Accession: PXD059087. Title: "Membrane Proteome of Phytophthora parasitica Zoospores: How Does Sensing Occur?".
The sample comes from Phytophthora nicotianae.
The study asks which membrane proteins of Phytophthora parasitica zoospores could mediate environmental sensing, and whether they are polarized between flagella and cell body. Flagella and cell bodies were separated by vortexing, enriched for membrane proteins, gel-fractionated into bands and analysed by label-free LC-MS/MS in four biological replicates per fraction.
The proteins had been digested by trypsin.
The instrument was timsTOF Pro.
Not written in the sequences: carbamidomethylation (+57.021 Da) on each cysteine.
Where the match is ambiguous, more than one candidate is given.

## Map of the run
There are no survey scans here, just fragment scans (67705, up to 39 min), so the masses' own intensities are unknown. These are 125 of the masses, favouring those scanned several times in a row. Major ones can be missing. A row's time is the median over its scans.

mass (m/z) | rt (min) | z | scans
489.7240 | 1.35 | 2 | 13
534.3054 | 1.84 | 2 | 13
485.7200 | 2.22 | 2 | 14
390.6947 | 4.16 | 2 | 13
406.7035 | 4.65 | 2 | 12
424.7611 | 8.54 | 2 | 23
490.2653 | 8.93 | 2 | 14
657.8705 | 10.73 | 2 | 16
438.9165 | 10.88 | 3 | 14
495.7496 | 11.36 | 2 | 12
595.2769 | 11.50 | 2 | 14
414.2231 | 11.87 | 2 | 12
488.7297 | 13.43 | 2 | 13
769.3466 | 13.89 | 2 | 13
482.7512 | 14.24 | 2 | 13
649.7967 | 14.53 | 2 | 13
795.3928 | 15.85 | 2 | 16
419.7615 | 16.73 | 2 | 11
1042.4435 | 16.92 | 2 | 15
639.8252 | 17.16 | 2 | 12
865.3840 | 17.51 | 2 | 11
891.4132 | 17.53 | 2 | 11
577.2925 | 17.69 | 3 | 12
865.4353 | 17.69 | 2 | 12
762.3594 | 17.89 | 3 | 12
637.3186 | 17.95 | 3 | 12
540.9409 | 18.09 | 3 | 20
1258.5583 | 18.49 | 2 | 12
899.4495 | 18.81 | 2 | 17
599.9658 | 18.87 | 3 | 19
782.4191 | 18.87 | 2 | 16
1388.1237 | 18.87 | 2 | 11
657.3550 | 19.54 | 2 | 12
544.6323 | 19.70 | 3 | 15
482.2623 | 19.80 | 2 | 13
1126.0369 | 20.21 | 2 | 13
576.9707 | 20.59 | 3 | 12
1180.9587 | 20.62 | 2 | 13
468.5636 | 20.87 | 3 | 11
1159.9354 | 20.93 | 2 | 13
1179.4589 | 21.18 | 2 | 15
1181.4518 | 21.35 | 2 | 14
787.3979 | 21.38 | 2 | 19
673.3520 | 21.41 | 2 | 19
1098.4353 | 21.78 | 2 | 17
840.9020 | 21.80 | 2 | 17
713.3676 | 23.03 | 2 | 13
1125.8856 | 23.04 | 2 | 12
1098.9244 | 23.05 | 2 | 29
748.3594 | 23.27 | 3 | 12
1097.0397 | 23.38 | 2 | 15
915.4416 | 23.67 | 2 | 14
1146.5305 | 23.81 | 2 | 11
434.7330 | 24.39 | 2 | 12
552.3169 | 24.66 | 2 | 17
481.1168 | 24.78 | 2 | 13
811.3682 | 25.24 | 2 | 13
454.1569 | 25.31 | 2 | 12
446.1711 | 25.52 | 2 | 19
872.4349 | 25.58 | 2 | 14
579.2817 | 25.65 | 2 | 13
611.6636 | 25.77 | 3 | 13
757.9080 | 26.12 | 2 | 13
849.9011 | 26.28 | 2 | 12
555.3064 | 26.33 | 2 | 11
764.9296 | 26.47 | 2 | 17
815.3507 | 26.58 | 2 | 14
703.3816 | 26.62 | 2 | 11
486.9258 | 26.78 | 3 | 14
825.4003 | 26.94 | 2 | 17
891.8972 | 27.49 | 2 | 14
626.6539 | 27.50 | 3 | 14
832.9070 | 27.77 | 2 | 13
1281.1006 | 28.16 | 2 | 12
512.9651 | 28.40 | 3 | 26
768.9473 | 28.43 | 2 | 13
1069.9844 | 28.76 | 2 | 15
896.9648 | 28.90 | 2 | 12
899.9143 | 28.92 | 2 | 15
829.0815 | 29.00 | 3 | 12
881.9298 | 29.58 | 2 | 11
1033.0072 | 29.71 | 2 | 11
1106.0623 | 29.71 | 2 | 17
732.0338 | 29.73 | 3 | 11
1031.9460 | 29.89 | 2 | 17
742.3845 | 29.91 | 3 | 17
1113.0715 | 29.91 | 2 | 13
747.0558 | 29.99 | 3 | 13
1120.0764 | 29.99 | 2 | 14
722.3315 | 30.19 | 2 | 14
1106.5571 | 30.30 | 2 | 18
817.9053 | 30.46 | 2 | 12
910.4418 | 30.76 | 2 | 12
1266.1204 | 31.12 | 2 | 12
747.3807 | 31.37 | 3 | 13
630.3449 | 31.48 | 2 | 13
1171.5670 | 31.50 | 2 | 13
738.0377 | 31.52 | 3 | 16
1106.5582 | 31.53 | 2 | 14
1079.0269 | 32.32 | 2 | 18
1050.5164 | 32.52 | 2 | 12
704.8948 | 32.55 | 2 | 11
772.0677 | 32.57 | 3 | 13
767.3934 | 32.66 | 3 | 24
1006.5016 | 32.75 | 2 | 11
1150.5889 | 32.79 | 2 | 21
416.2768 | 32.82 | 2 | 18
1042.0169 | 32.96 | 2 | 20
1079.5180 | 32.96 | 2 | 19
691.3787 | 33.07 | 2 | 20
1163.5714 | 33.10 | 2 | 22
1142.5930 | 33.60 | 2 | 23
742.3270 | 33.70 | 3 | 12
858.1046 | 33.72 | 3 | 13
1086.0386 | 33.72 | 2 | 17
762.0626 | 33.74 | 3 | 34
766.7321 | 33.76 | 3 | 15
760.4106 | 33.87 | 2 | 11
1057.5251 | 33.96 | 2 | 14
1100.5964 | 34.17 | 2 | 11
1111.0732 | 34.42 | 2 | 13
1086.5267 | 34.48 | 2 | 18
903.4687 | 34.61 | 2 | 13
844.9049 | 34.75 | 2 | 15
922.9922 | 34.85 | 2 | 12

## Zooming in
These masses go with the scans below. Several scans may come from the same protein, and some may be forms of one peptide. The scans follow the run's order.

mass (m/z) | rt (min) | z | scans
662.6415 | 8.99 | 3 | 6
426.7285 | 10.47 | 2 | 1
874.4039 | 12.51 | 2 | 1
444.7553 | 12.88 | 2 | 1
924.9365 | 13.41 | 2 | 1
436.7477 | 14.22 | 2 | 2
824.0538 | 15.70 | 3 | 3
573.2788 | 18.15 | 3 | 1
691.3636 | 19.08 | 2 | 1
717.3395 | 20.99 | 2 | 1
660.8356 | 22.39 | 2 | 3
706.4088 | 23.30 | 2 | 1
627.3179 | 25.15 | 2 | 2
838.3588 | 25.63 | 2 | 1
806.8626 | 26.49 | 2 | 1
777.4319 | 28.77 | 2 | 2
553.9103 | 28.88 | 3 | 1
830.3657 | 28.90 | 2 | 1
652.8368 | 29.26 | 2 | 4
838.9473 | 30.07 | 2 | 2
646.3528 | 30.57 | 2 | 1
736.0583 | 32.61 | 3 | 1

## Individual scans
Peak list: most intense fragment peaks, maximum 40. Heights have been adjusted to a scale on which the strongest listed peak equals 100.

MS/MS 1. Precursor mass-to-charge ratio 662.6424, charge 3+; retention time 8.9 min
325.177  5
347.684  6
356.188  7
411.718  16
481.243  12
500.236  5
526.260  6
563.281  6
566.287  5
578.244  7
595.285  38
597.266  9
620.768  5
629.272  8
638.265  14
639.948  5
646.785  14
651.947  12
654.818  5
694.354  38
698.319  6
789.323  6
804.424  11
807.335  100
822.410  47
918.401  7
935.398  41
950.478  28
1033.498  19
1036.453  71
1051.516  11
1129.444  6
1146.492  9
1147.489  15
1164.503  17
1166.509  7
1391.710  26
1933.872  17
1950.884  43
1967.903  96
ID: HTELNVQQTQEDTDEAK, probability 99%
Ion assignments: y7 807.335; y8 935.398; y9 1036.453; y10 1164.503; y11++ 646.785; b4 481.243; b5 595.285; b6 694.354; b6++ 347.684; b7 822.410; b8 950.478; b9 1051.516; b9++ 526.260; b11++ 654.818; y7-H2O 789.323; y10-H2O 1146.492; y10-NH3 1147.489; y11-NH3++ 638.265; b9-H2O 1033.498

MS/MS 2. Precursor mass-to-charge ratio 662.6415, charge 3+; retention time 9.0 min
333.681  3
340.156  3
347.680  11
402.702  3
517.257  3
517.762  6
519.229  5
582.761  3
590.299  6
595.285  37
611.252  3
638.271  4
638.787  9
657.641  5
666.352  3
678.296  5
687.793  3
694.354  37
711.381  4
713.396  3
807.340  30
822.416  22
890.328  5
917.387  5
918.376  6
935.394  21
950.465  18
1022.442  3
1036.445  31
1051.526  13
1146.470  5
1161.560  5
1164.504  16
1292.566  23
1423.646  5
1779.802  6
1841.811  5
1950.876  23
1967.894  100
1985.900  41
Same precursor as scan 1 and at about the same time. Recurring here: that scan's b6++, b7, b8, b9, y7, y8, y9 and y10.
ID: HTELNVQQTQEDTDEAK, probability 99%
Ion assignments: y6 678.296; y7 807.340; y8 935.394; y9 1036.445; y10 1164.504; y10++ 582.761; y11 1292.566; b5 595.285; b6 694.354; b6++ 347.680; b7 822.416; b8 950.465; b9 1051.526; b10++ 590.299; b12 1423.646; y8-H2O 917.387; y8-NH3 918.376; y11-NH3++ 638.271; b7-H2O++ 402.702; b9-H2O++ 517.257; b10-H2O 1161.560; precursor 1985.900

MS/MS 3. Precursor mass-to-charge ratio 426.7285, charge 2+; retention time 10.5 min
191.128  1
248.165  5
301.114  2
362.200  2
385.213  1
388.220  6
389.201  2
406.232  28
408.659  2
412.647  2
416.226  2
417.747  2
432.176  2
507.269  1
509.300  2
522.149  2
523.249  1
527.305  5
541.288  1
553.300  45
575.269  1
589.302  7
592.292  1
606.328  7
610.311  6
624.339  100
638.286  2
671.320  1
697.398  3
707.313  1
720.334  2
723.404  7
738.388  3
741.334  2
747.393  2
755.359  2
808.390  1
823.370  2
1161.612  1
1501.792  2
ID: EVAFGTTK, probability 99%
Ion assignments: y2 248.165; y4 406.232; y5 553.300; y6 624.339; y7 723.404; y7++ 362.200; y4-H2O 388.220; y4-NH3 389.201; y6-H2O 606.328

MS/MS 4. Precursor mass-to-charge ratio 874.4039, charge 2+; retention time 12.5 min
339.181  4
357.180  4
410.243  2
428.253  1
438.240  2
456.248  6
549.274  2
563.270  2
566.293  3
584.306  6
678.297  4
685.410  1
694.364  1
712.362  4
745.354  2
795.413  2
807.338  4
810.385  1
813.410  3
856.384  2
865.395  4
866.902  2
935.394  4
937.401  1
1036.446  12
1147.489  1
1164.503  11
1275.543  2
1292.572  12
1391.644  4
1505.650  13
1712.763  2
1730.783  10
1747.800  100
Relative to scan 2, the neutral mass is about 238.11 Da lighter. The peaks in common include that scan's y6, y7, y8, y9, y10 and y11. Moved by the same mass: scan 2's b5 to 357.180 (b3 here), b6 to 456.248 (b4 here), b7 to 584.306 (b5 here), b8 to 712.362 (b6 here), b9 to 813.410 (b7 here).
ID: ELNVQQTQEDTDEAK, probability 99%
Ion assignments: y5 563.270; y6 678.297; y7 807.338; y8 935.394; y9 1036.446; y10 1164.503; y11 1292.572; y12 1391.644; y13 1505.650; b3 357.180; b4 456.248; b5 584.306; b6 712.362; b7 813.410; y10-NH3 1147.489; y11-NH3 1275.543; b4-H2O 438.240; b5-H2O 566.293; b6-H2O 694.364; b7-H2O 795.413; a4 428.253; precursor-H2O++ 865.395; precursor 1747.800

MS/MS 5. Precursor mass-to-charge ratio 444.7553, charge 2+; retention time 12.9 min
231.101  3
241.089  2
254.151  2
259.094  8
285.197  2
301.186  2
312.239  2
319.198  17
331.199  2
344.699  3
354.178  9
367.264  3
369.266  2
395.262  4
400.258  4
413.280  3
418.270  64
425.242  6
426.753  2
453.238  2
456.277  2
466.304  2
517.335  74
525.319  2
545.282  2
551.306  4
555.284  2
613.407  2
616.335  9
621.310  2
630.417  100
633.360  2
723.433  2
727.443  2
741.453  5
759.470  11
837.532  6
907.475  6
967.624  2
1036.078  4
ID: EELVVTAK, probability 99%
Ion assignments: y3 319.198; y4 418.270; y5 517.335; y6 630.417; y7 759.470; b2 259.094; y3-H2O 301.186; y4-H2O 400.258; y7-H2O 741.453; b4-H2O 453.238; a2 231.101; internal LVVT 413.280

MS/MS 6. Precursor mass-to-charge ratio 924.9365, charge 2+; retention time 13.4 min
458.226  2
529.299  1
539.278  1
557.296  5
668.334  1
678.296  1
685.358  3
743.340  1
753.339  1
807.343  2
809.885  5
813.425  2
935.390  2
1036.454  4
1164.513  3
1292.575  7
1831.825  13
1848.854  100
Against scan 4, the neutral mass is about 101.07 Da heavier. The peaks in common include that scan's y6, y7, y8, y9, y10 and y11. Shifted by that mass: scan 4's b5 to 685.358 (b6 here), b6 to 813.425 (b7 here).
ID: TELNVQQTQEDTDEAK, probability 99%
Ion assignments: y6 678.296; y7 807.343; y8 935.390; y9 1036.454; y10 1164.513; y11 1292.575; y13++ 753.339; y14++ 809.885; b4 458.226; b5 557.296; b6 685.358; b7 813.425; b5-H2O 539.278; b6-NH3 668.334; a5 529.299; precursor 1848.854

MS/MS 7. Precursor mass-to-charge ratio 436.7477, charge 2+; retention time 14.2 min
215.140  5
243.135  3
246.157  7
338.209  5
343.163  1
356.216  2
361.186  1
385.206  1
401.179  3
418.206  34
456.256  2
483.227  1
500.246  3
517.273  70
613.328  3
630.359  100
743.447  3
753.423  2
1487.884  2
ID: EILVGDAR, probability 99%
Ion assignments: y2 246.157; y3 361.186; y4 418.206; y5 517.273; y6 630.359; y7 743.447; b2 243.135; b3 356.216; y4-NH3 401.179; y5-NH3 500.246; y6-NH3 613.328; b3-H2O 338.209; a2 215.140; internal VGDA 343.163

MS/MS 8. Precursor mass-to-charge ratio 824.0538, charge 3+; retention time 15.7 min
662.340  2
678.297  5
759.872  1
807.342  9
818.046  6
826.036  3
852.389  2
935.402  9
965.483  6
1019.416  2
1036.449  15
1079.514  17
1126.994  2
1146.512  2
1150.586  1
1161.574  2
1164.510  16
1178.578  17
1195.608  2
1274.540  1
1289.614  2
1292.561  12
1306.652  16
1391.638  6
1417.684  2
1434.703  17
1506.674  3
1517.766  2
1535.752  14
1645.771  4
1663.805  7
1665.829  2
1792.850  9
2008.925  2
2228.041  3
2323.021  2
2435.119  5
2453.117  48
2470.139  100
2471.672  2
Compared with scan 1, the neutral mass is about 484.23 Da heavier. Recurring here: that scan's y7, y8, y9 and y10. Shifted by that mass: scan 1's b4 to 965.483 (b8 here), b5 to 1079.514 (b9 here), b6 to 1178.578 (b10 here), b7 to 1306.652 (b11 here), b8 to 1434.703 (b12 here).
ID: NQLEHTELNVQQTQEDTDEAK, probability 99%
Ion assignments: y6 678.297; y7 807.342; y8 935.402; y9 1036.449; y10 1164.510; y11 1292.561; y12 1391.638; y19 2228.041; b7 852.389; b8 965.483; b9 1079.514; b10 1178.578; b11 1306.652; b12 1434.703; b13 1535.752; b14 1663.805; b15 1792.850; b17 2008.925; b19++ 1126.994; y9-NH3 1019.416; y10-H2O 1146.512; y11-H2O 1274.540; b10-NH3 1161.574; b11-NH3 1289.614; b12-NH3 1417.684; b13-NH3++ 759.872; a10 1150.586; precursor-H2O+++ 818.046; precursor 2470.139

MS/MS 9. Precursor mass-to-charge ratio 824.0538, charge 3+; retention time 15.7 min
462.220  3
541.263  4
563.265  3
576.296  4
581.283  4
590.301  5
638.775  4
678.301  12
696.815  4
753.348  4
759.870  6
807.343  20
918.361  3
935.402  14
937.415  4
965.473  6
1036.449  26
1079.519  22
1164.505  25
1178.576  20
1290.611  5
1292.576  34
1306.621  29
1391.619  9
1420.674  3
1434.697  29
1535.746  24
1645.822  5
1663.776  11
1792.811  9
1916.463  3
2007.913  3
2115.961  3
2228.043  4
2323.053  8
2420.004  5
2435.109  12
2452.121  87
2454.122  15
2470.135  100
The same precursor as scan 8 and at about the same time. The peaks in common include that scan's y6, y7, y8, y9, y10, y11, y12 and y19.
ID: NQLEHTELNVQQTQEDTDEAK, probability 99%
Ion assignments: y4 462.220; y5 563.265; y6 678.301; y7 807.343; y8 935.402; y9 1036.449; y10 1164.505; y11 1292.576; y12 1391.619; y13++ 753.348; y19 2228.043; b8 965.473; b9 1079.519; b10 1178.576; b11 1306.621; b12 1434.697; b13 1535.746; b14 1663.776; b15 1792.811; y8-NH3 918.361; b10-NH3++ 581.283; b13-NH3++ 759.870; b14-H2O 1645.822; precursor 2470.135

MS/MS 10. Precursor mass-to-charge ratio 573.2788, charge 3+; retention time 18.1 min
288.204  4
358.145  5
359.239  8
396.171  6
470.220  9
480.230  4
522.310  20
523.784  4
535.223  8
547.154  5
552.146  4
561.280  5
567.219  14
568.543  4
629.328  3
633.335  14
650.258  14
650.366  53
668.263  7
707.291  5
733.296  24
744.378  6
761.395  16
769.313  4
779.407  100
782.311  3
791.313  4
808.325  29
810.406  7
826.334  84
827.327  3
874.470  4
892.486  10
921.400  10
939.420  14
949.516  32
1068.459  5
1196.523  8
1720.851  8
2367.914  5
ID: EHADNTTGIEQYAIR, probability 99%
Ion assignments: y2 288.204; y3 359.239; y4 522.310; y5 650.366; y6 779.407; y7 892.486; y8 949.516; y11++ 633.335; b5 567.219; b6 668.263; b7 769.313; b8 826.334; b9 939.420; b9++ 470.220; b10 1068.459; b11 1196.523; y6-H2O 761.395; y7-H2O 874.470; b6-H2O 650.258; b8-H2O 808.325; b9-H2O 921.400; b13-NH3++ 707.291

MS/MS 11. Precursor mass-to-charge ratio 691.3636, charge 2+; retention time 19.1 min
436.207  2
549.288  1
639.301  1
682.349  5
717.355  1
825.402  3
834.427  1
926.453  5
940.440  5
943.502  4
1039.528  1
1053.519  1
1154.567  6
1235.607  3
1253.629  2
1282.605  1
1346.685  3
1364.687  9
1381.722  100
ID: KVDITSVEAYEK, probability 99%
Ion assignments: y5 639.301; y7 825.402; y8 926.453; y9 1039.528; y10 1154.567; y11 1253.629; b9 943.502; b11 1235.607; precursor-H2O++ 682.349; precursor 1381.722

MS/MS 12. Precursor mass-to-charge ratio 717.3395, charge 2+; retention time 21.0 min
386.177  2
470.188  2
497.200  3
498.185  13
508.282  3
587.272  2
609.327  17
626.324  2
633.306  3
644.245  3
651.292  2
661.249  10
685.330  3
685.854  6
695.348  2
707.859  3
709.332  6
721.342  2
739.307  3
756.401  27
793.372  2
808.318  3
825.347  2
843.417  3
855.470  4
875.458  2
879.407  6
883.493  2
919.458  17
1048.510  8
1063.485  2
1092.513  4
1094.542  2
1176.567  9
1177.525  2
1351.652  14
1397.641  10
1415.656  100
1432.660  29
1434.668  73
ID: QEQEYFTTM[Oxidation]IK, probability 99%
Ion assignments: y4 508.282; y5 609.327; y6 756.401; y7 919.458; y8 1048.510; y9 1176.567; b6 825.347; y7-CH4SO 855.470; b4-H2O 497.200; b4-NH3 498.185; b5-NH3 661.249; b6-NH3 808.318

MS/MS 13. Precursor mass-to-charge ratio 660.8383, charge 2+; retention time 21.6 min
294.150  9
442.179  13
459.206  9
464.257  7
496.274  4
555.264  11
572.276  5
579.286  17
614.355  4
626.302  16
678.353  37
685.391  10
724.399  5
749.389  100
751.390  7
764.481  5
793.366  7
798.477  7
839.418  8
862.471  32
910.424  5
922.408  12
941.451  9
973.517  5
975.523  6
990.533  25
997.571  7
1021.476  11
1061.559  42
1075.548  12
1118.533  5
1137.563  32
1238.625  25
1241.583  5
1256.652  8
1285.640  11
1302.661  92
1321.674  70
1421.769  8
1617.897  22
ID: QMAQIAVDAVM[Oxidation]K, probability 99%
Ion assignments: y2 294.150; y4 464.257; y5 579.286; y6 678.353; y7 749.389; y8 862.471; y9 990.533; y10 1061.559; b4 459.206; y6-CH4SO 614.355; y7-CH4SO 685.391; y8-CH4SO 798.477; y9-NH3 973.517; y10-CH4SO 997.571; b4-NH3 442.179; b5-NH3 555.264; b6-NH3 626.302; b8-H2O 839.418

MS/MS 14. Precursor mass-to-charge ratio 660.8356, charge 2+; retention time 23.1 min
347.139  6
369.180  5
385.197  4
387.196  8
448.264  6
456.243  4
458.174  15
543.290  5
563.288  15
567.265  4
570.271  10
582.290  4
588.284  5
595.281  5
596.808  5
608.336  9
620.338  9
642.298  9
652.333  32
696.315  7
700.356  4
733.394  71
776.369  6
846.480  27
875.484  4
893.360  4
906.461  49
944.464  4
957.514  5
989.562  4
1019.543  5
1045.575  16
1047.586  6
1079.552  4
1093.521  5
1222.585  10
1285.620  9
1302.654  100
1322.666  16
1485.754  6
ID: QM[Oxidation]AQIAVDAVMK, probability 99%
Ion assignments: y4 448.264; y5 563.288; y7 733.394; y8 846.480; y10 1045.575; y11++ 596.808; b3 347.139; b5 588.284; b9 944.464; y9-NH3 957.514; b4-NH3 458.174; b5-H2O 570.271; b6-NH3 642.298

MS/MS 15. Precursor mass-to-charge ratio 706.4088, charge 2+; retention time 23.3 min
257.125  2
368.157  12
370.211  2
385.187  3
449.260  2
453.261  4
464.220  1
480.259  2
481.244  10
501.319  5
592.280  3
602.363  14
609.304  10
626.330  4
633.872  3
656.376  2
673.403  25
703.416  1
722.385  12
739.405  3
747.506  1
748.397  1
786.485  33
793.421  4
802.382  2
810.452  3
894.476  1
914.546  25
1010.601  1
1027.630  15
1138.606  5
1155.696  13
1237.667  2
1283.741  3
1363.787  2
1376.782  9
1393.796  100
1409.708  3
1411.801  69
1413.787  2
ID: QQQLQLATQVVR, probability 99%
Ion assignments: y4 501.319; y5 602.363; y6 673.403; y7 786.485; y8 914.546; y9 1027.630; y10 1155.696; y11 1283.741; b2 257.125; b3 385.187; b5 626.330; b6 739.405; b7 810.452; b10 1138.606; y6-NH3 656.376; y8-NH3++ 449.260; y9-NH3 1010.601; y11-NH3++ 633.872; b3-NH3 368.157; b4-H2O 480.259; b4-NH3 481.244; b5-NH3 609.304; b6-NH3 722.385; b7-NH3 793.421; b8-NH3 894.476; precursor 1411.801; internal QQL 370.211

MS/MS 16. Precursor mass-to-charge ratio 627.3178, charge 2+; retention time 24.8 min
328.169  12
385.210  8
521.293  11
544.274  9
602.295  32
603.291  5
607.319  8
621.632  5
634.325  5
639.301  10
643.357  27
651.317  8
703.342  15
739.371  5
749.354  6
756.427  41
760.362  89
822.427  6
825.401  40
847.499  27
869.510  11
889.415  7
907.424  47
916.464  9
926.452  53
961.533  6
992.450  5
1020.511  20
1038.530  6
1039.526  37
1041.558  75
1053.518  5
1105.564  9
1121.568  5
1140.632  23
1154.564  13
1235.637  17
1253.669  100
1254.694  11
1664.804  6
Against scan 11, the neutral mass is about 128.09 Da lighter. Recurring here: that scan's y5, y7, y8, y9 and y10.
ID: VDITSVEAYEK, probability 99%
Ion assignments: y5 639.301; y7 825.401; y8 926.452; y9 1039.526; y10 1154.564
Likely co-fragmented peptide: MTLFGTPQDSR [z=2] - y5 602.295; b6 651.317; y6 703.342; y7 760.362; y9 1020.511; y10 1121.568

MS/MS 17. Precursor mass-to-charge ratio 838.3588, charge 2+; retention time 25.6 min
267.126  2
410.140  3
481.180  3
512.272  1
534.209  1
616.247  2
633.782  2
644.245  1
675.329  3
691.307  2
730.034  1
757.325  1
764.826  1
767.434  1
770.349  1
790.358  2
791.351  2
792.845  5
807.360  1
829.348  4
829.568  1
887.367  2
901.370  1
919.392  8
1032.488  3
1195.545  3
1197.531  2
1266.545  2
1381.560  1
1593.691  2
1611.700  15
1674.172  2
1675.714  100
ID: M[Oxidation]FDAYLEDYEHAR, probability 99%
Ion assignments: y5 675.329; y6 790.358; y7 919.392; y8 1032.488; y9 1195.545; y10++ 633.782; y11++ 691.307; y12++ 764.826; b3 410.140; b4 481.180; b5 644.245; b6 757.325; y7-H2O 901.370; a5 616.247; precursor-H2O++ 829.348; precursor 1675.714

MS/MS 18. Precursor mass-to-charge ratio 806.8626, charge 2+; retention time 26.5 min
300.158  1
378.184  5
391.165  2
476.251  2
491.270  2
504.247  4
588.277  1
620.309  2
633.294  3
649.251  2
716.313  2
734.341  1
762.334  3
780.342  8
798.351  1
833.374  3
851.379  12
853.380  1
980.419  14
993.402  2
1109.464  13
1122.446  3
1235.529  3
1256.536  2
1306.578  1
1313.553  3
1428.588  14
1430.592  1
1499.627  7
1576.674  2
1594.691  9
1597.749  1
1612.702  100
ID: IADGFEEACEIACK, probability 99%
Ion assignments: y3 378.184; y4 491.270; y5 620.309; y6 780.342; y7 851.379; y8 980.419; y9 1109.464; y10 1256.536; y11 1313.553; y12 1428.588; y13 1499.627; b3 300.158; b5 504.247; b6 633.294; b7 762.334; b8 833.374; b9 993.402; b10 1122.446; b11 1235.529; b12 1306.578; a5 476.251; a7 734.341; precursor-NH3++ 798.351; precursor 1612.702; internal ADGF 391.165

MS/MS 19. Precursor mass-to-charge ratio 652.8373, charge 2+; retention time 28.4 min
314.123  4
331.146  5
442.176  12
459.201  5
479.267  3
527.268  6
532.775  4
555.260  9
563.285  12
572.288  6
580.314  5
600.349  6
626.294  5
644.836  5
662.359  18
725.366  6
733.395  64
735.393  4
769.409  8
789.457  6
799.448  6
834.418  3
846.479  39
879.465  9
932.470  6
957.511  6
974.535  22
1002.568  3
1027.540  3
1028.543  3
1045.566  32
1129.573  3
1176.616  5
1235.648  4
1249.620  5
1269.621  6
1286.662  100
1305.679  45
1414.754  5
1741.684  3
Compared with scan 14, this peptide measures about 16.00 Da lighter. Shared peaks include scan 14's y5, y7, y8 and y10. Shifted by that mass: that scan's b3 to 331.146, b5 to 572.288.
ID: QMAQIAVDAVMK, probability 99%
Ion assignments: y5 563.285; y6 662.359; y7 733.395; y8 846.479; y9 974.535; y10 1045.566; y11 1176.616; b3 331.146; b4 459.201; b5 572.288; b10 1027.540; y9-NH3 957.511; y10-NH3 1028.543; b3-NH3 314.123; b4-NH3 442.176; b5-NH3 555.260; b6-NH3 626.294; b7-NH3 725.366

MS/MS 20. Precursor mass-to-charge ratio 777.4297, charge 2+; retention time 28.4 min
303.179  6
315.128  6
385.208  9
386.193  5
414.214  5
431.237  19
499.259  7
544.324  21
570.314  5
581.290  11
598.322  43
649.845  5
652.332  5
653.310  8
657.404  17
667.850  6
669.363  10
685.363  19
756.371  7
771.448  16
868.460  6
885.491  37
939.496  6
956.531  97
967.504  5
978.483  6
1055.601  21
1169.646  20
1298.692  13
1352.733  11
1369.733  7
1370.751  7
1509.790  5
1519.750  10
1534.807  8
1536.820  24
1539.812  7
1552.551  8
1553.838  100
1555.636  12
ID: AIAENVANNLLQQR, probability 99%
Ion assignments: y2 303.179; y3 431.237; y4 544.324; y5 657.404; y6 771.448; y7 885.491; y8 956.531; y9 1055.601; y10 1169.646; y11 1298.692; y11++ 649.845; y12 1369.733; y12++ 685.363; b4 385.208; b5 499.259; b6 598.322; b7 669.363; y3-NH3 414.214; y7-NH3 868.460; y8-NH3 939.496; b6-NH3 581.290; b7-NH3 652.332; precursor 1553.838

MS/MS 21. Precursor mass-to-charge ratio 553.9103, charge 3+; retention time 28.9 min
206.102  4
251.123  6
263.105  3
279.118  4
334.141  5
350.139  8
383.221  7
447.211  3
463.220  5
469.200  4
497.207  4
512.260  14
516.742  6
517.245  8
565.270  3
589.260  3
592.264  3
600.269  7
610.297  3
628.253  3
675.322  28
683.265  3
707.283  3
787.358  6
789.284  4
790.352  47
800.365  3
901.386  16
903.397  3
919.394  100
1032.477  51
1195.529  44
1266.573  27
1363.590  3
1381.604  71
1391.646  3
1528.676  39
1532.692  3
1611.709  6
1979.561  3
Relative to scan 17, this peptide measures about 15.99 Da lighter. Shared peaks include scan 17's y5, y6, y7, y8 and y9. Moved by the same mass: scan 17's b5 to 628.253.
ID: MFDAYLEDYEHAR, probability 99%
Ion assignments: y3 383.221; y4 512.260; y5 675.322; y6 790.352; y7 919.394; y8 1032.477; y8++ 516.742; y9 1195.529; y10 1266.573; y11 1381.604; y12 1528.676; b2 279.118; b5 628.253; y7-H2O 901.386; y11-H2O 1363.590; a2 251.123; internal FD 263.105; internal FDA 334.141; internal DAY 350.139; internal DAYL 463.220; internal FDAY 497.207

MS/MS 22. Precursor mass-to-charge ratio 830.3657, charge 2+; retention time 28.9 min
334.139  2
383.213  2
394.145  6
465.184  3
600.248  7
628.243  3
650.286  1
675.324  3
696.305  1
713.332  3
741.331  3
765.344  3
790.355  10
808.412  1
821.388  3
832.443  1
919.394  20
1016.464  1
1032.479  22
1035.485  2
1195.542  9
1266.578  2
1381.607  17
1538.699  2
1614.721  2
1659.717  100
Same neutral mass as scan 21, at another charge and at about the same time. Recurring here: scan 21's y3, y5, y6, y7, y8, y9, y10 and y11.
ID: MFDAYLEDYEHAR, probability 99%
Ion assignments: y3 383.213; y5 675.324; y6 790.355; y7 919.394; y8 1032.479; y9 1195.542; y10 1266.578; y11 1381.607; b3 394.145; b4 465.184; b5 628.243; b6 741.331; a5 600.248; a6 713.332; precursor 1659.717; internal FDA 334.139

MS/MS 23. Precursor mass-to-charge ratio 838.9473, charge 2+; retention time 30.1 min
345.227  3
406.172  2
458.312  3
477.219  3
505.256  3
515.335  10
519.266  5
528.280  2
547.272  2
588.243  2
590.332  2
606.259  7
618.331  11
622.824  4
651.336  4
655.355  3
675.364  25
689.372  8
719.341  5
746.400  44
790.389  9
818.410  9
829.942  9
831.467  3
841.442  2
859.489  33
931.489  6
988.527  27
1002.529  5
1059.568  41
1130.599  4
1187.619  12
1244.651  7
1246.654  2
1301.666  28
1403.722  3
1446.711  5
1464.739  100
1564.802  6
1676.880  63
ID: IVYGGGAAEIACGIAVR, probability 99%
Ion assignments: y3 345.227; y4 458.312; y5 515.335; y6 675.364; y7 746.400; y8 859.489; y9 988.527; y10 1059.568; y11 1130.599; y12 1187.619; y13 1244.651; y13++ 622.824; y14 1301.666; y14++ 651.336; y15 1464.739; b7 618.331; b8 689.372; b9 818.410; b10 931.489; b11 1002.529; b15 1403.722; y15-H2O 1446.711; a7 590.332; precursor-H2O++ 829.942; precursor 1676.880

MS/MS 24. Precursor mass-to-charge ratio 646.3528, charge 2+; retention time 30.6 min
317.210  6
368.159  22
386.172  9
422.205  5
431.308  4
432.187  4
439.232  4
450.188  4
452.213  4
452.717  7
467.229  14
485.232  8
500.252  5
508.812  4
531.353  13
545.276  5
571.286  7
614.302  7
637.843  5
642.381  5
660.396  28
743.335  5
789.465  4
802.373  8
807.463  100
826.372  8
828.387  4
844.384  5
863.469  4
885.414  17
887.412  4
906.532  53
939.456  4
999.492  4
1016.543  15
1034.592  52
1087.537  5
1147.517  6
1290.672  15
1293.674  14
ID: EQQVFETLIGK, probability 99%
Ion assignments: y5 531.353; y6 660.396; y7 807.463; y8 906.532; y9 1034.592; b3 386.172; b4 485.232; y6-H2O 642.381; b3-H2O 368.159; b4-H2O 467.229; b5-H2O 614.302; b6-H2O 743.335; b7-H2O 844.384; precursor-NH3++ 637.843

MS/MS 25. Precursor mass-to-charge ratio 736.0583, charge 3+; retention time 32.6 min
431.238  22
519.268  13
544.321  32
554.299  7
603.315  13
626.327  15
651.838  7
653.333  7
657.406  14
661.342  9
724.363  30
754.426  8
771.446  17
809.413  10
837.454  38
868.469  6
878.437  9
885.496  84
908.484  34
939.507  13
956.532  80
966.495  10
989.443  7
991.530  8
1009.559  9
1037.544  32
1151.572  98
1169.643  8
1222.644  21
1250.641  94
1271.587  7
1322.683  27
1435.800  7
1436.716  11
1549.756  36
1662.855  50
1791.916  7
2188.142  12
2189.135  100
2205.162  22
Relative to scan 20, this peptide measures about 652.31 Da heavier. Shared peaks include that scan's y3, y4, y5, y6, y7, y8 and y10. Moved by the same mass: that scan's b5 to 1151.572 (b11 here), b6 to 1250.641 (b12 here).
ID: TLAHTEAIAENVANNLLQQR, probability 99%
Ion assignments: y3 431.238; y4 544.321; y5 657.406; y6 771.446; y7 885.496; y8 956.532; y10 1169.643; b6 653.333; b7 724.363; b8 837.454; b9 908.484; b10++ 519.268; b11 1151.572; b12 1250.641; b13++ 661.342; b15 1549.756; b16 1662.855; y6-NH3 754.426; y7-NH3 868.469; y8-NH3 939.507; a12 1222.644

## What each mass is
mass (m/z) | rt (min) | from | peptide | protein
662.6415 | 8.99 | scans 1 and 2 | HTELNVQQTQEDTDEAK | Vesicle transport through interaction with t-SNAREs 1B (W2HDS9)
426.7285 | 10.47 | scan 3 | EVAFGTTK | T-complex protein 1 subunit epsilon (A0A0W8CZB5)
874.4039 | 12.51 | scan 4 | ELNVQQTQEDTDEAK | Vesicle transport through interaction with t-SNAREs 1B (W2HDS9)
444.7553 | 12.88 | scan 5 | EELVVTAK | Vesicle transport through interaction with t-SNAREs 1B (W2HDS9)
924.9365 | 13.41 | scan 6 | TELNVQQTQEDTDEAK | Vesicle transport through interaction with t-SNAREs 1B (W2HDS9)
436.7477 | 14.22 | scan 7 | EILVGDAR | Vesicle transport through interaction with t-SNAREs 1B (W2HDS9)
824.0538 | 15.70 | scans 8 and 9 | NQLEHTELNVQQTQEDTDEAK | Vesicle transport through interaction with t-SNAREs 1B (W2HDS9)
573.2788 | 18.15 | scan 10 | EHADNTTGIEQYAIR | T-complex protein 1 subunit epsilon (A0A0W8CZB5)
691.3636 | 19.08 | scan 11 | KVDITSVEAYEK | T-complex protein 1 subunit epsilon (A0A0W8CZB5)
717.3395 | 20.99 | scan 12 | QEQEYFTTM[Oxidation]IK | T-complex protein 1 subunit epsilon (A0A0W8CZB5)
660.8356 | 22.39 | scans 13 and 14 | QMAQIAVDAVM[Oxidation]K | T-complex protein 1 subunit epsilon (A0A0W8CZB5)
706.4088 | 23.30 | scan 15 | QQQLQLATQVVR | T-complex protein 1 subunit epsilon (A0A0W8CZB5)
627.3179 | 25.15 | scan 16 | VDITSVEAYEK | T-complex protein 1 subunit epsilon (A0A0W8CZB5)
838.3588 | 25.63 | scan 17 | M[Oxidation]FDAYLEDYEHAR | Vesicle transport through interaction with t-SNAREs 1B (W2HDS9)
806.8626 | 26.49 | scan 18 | IADGFEEACEIACK | T-complex protein 1 subunit epsilon (A0A0W8CZB5)
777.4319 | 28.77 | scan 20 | AIAENVANNLLQQR | Vesicle transport through interaction with t-SNAREs 1B (W2HDS9)
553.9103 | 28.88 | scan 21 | MFDAYLEDYEHAR | Vesicle transport through interaction with t-SNAREs 1B (W2HDS9)
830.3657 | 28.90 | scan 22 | MFDAYLEDYEHAR | Vesicle transport through interaction with t-SNAREs 1B (W2HDS9)
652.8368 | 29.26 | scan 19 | QMAQIAVDAVMK | T-complex protein 1 subunit epsilon (A0A0W8CZB5)
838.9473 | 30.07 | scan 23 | IVYGGGAAEIACGIAVR | T-complex protein 1 subunit epsilon (A0A0W8CZB5)
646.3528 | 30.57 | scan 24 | EQQVFETLIGK | T-complex protein 1 subunit epsilon (A0A0W8CZB5)
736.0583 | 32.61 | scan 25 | TLAHTEAIAENVANNLLQQR | Vesicle transport through interaction with t-SNAREs 1B (W2HDS9)

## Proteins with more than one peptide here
- Scans 1, 2, 4, 5, 6, 7, 8, 9, 17, 20, 21, 22 and 25: 9 peptides of Vesicle transport through interaction with t-SNAREs 1B (AM587_10009798, W2HDS9). These scans cover residues 1-13, 33-40, 90-97 and 134-174 of its 233 residues.
- Scans 3, 10, 11, 12, 13, 14, 15, 16, 18, 19, 23 and 24: 10 peptides of T-complex protein 1 subunit epsilon (AM587_10003915, A0A0W8CZB5). These scans cover residues 129-142, 180-191, 261-272, 276-286, 357-364, 414-445 and 499-521 of its 536 residues.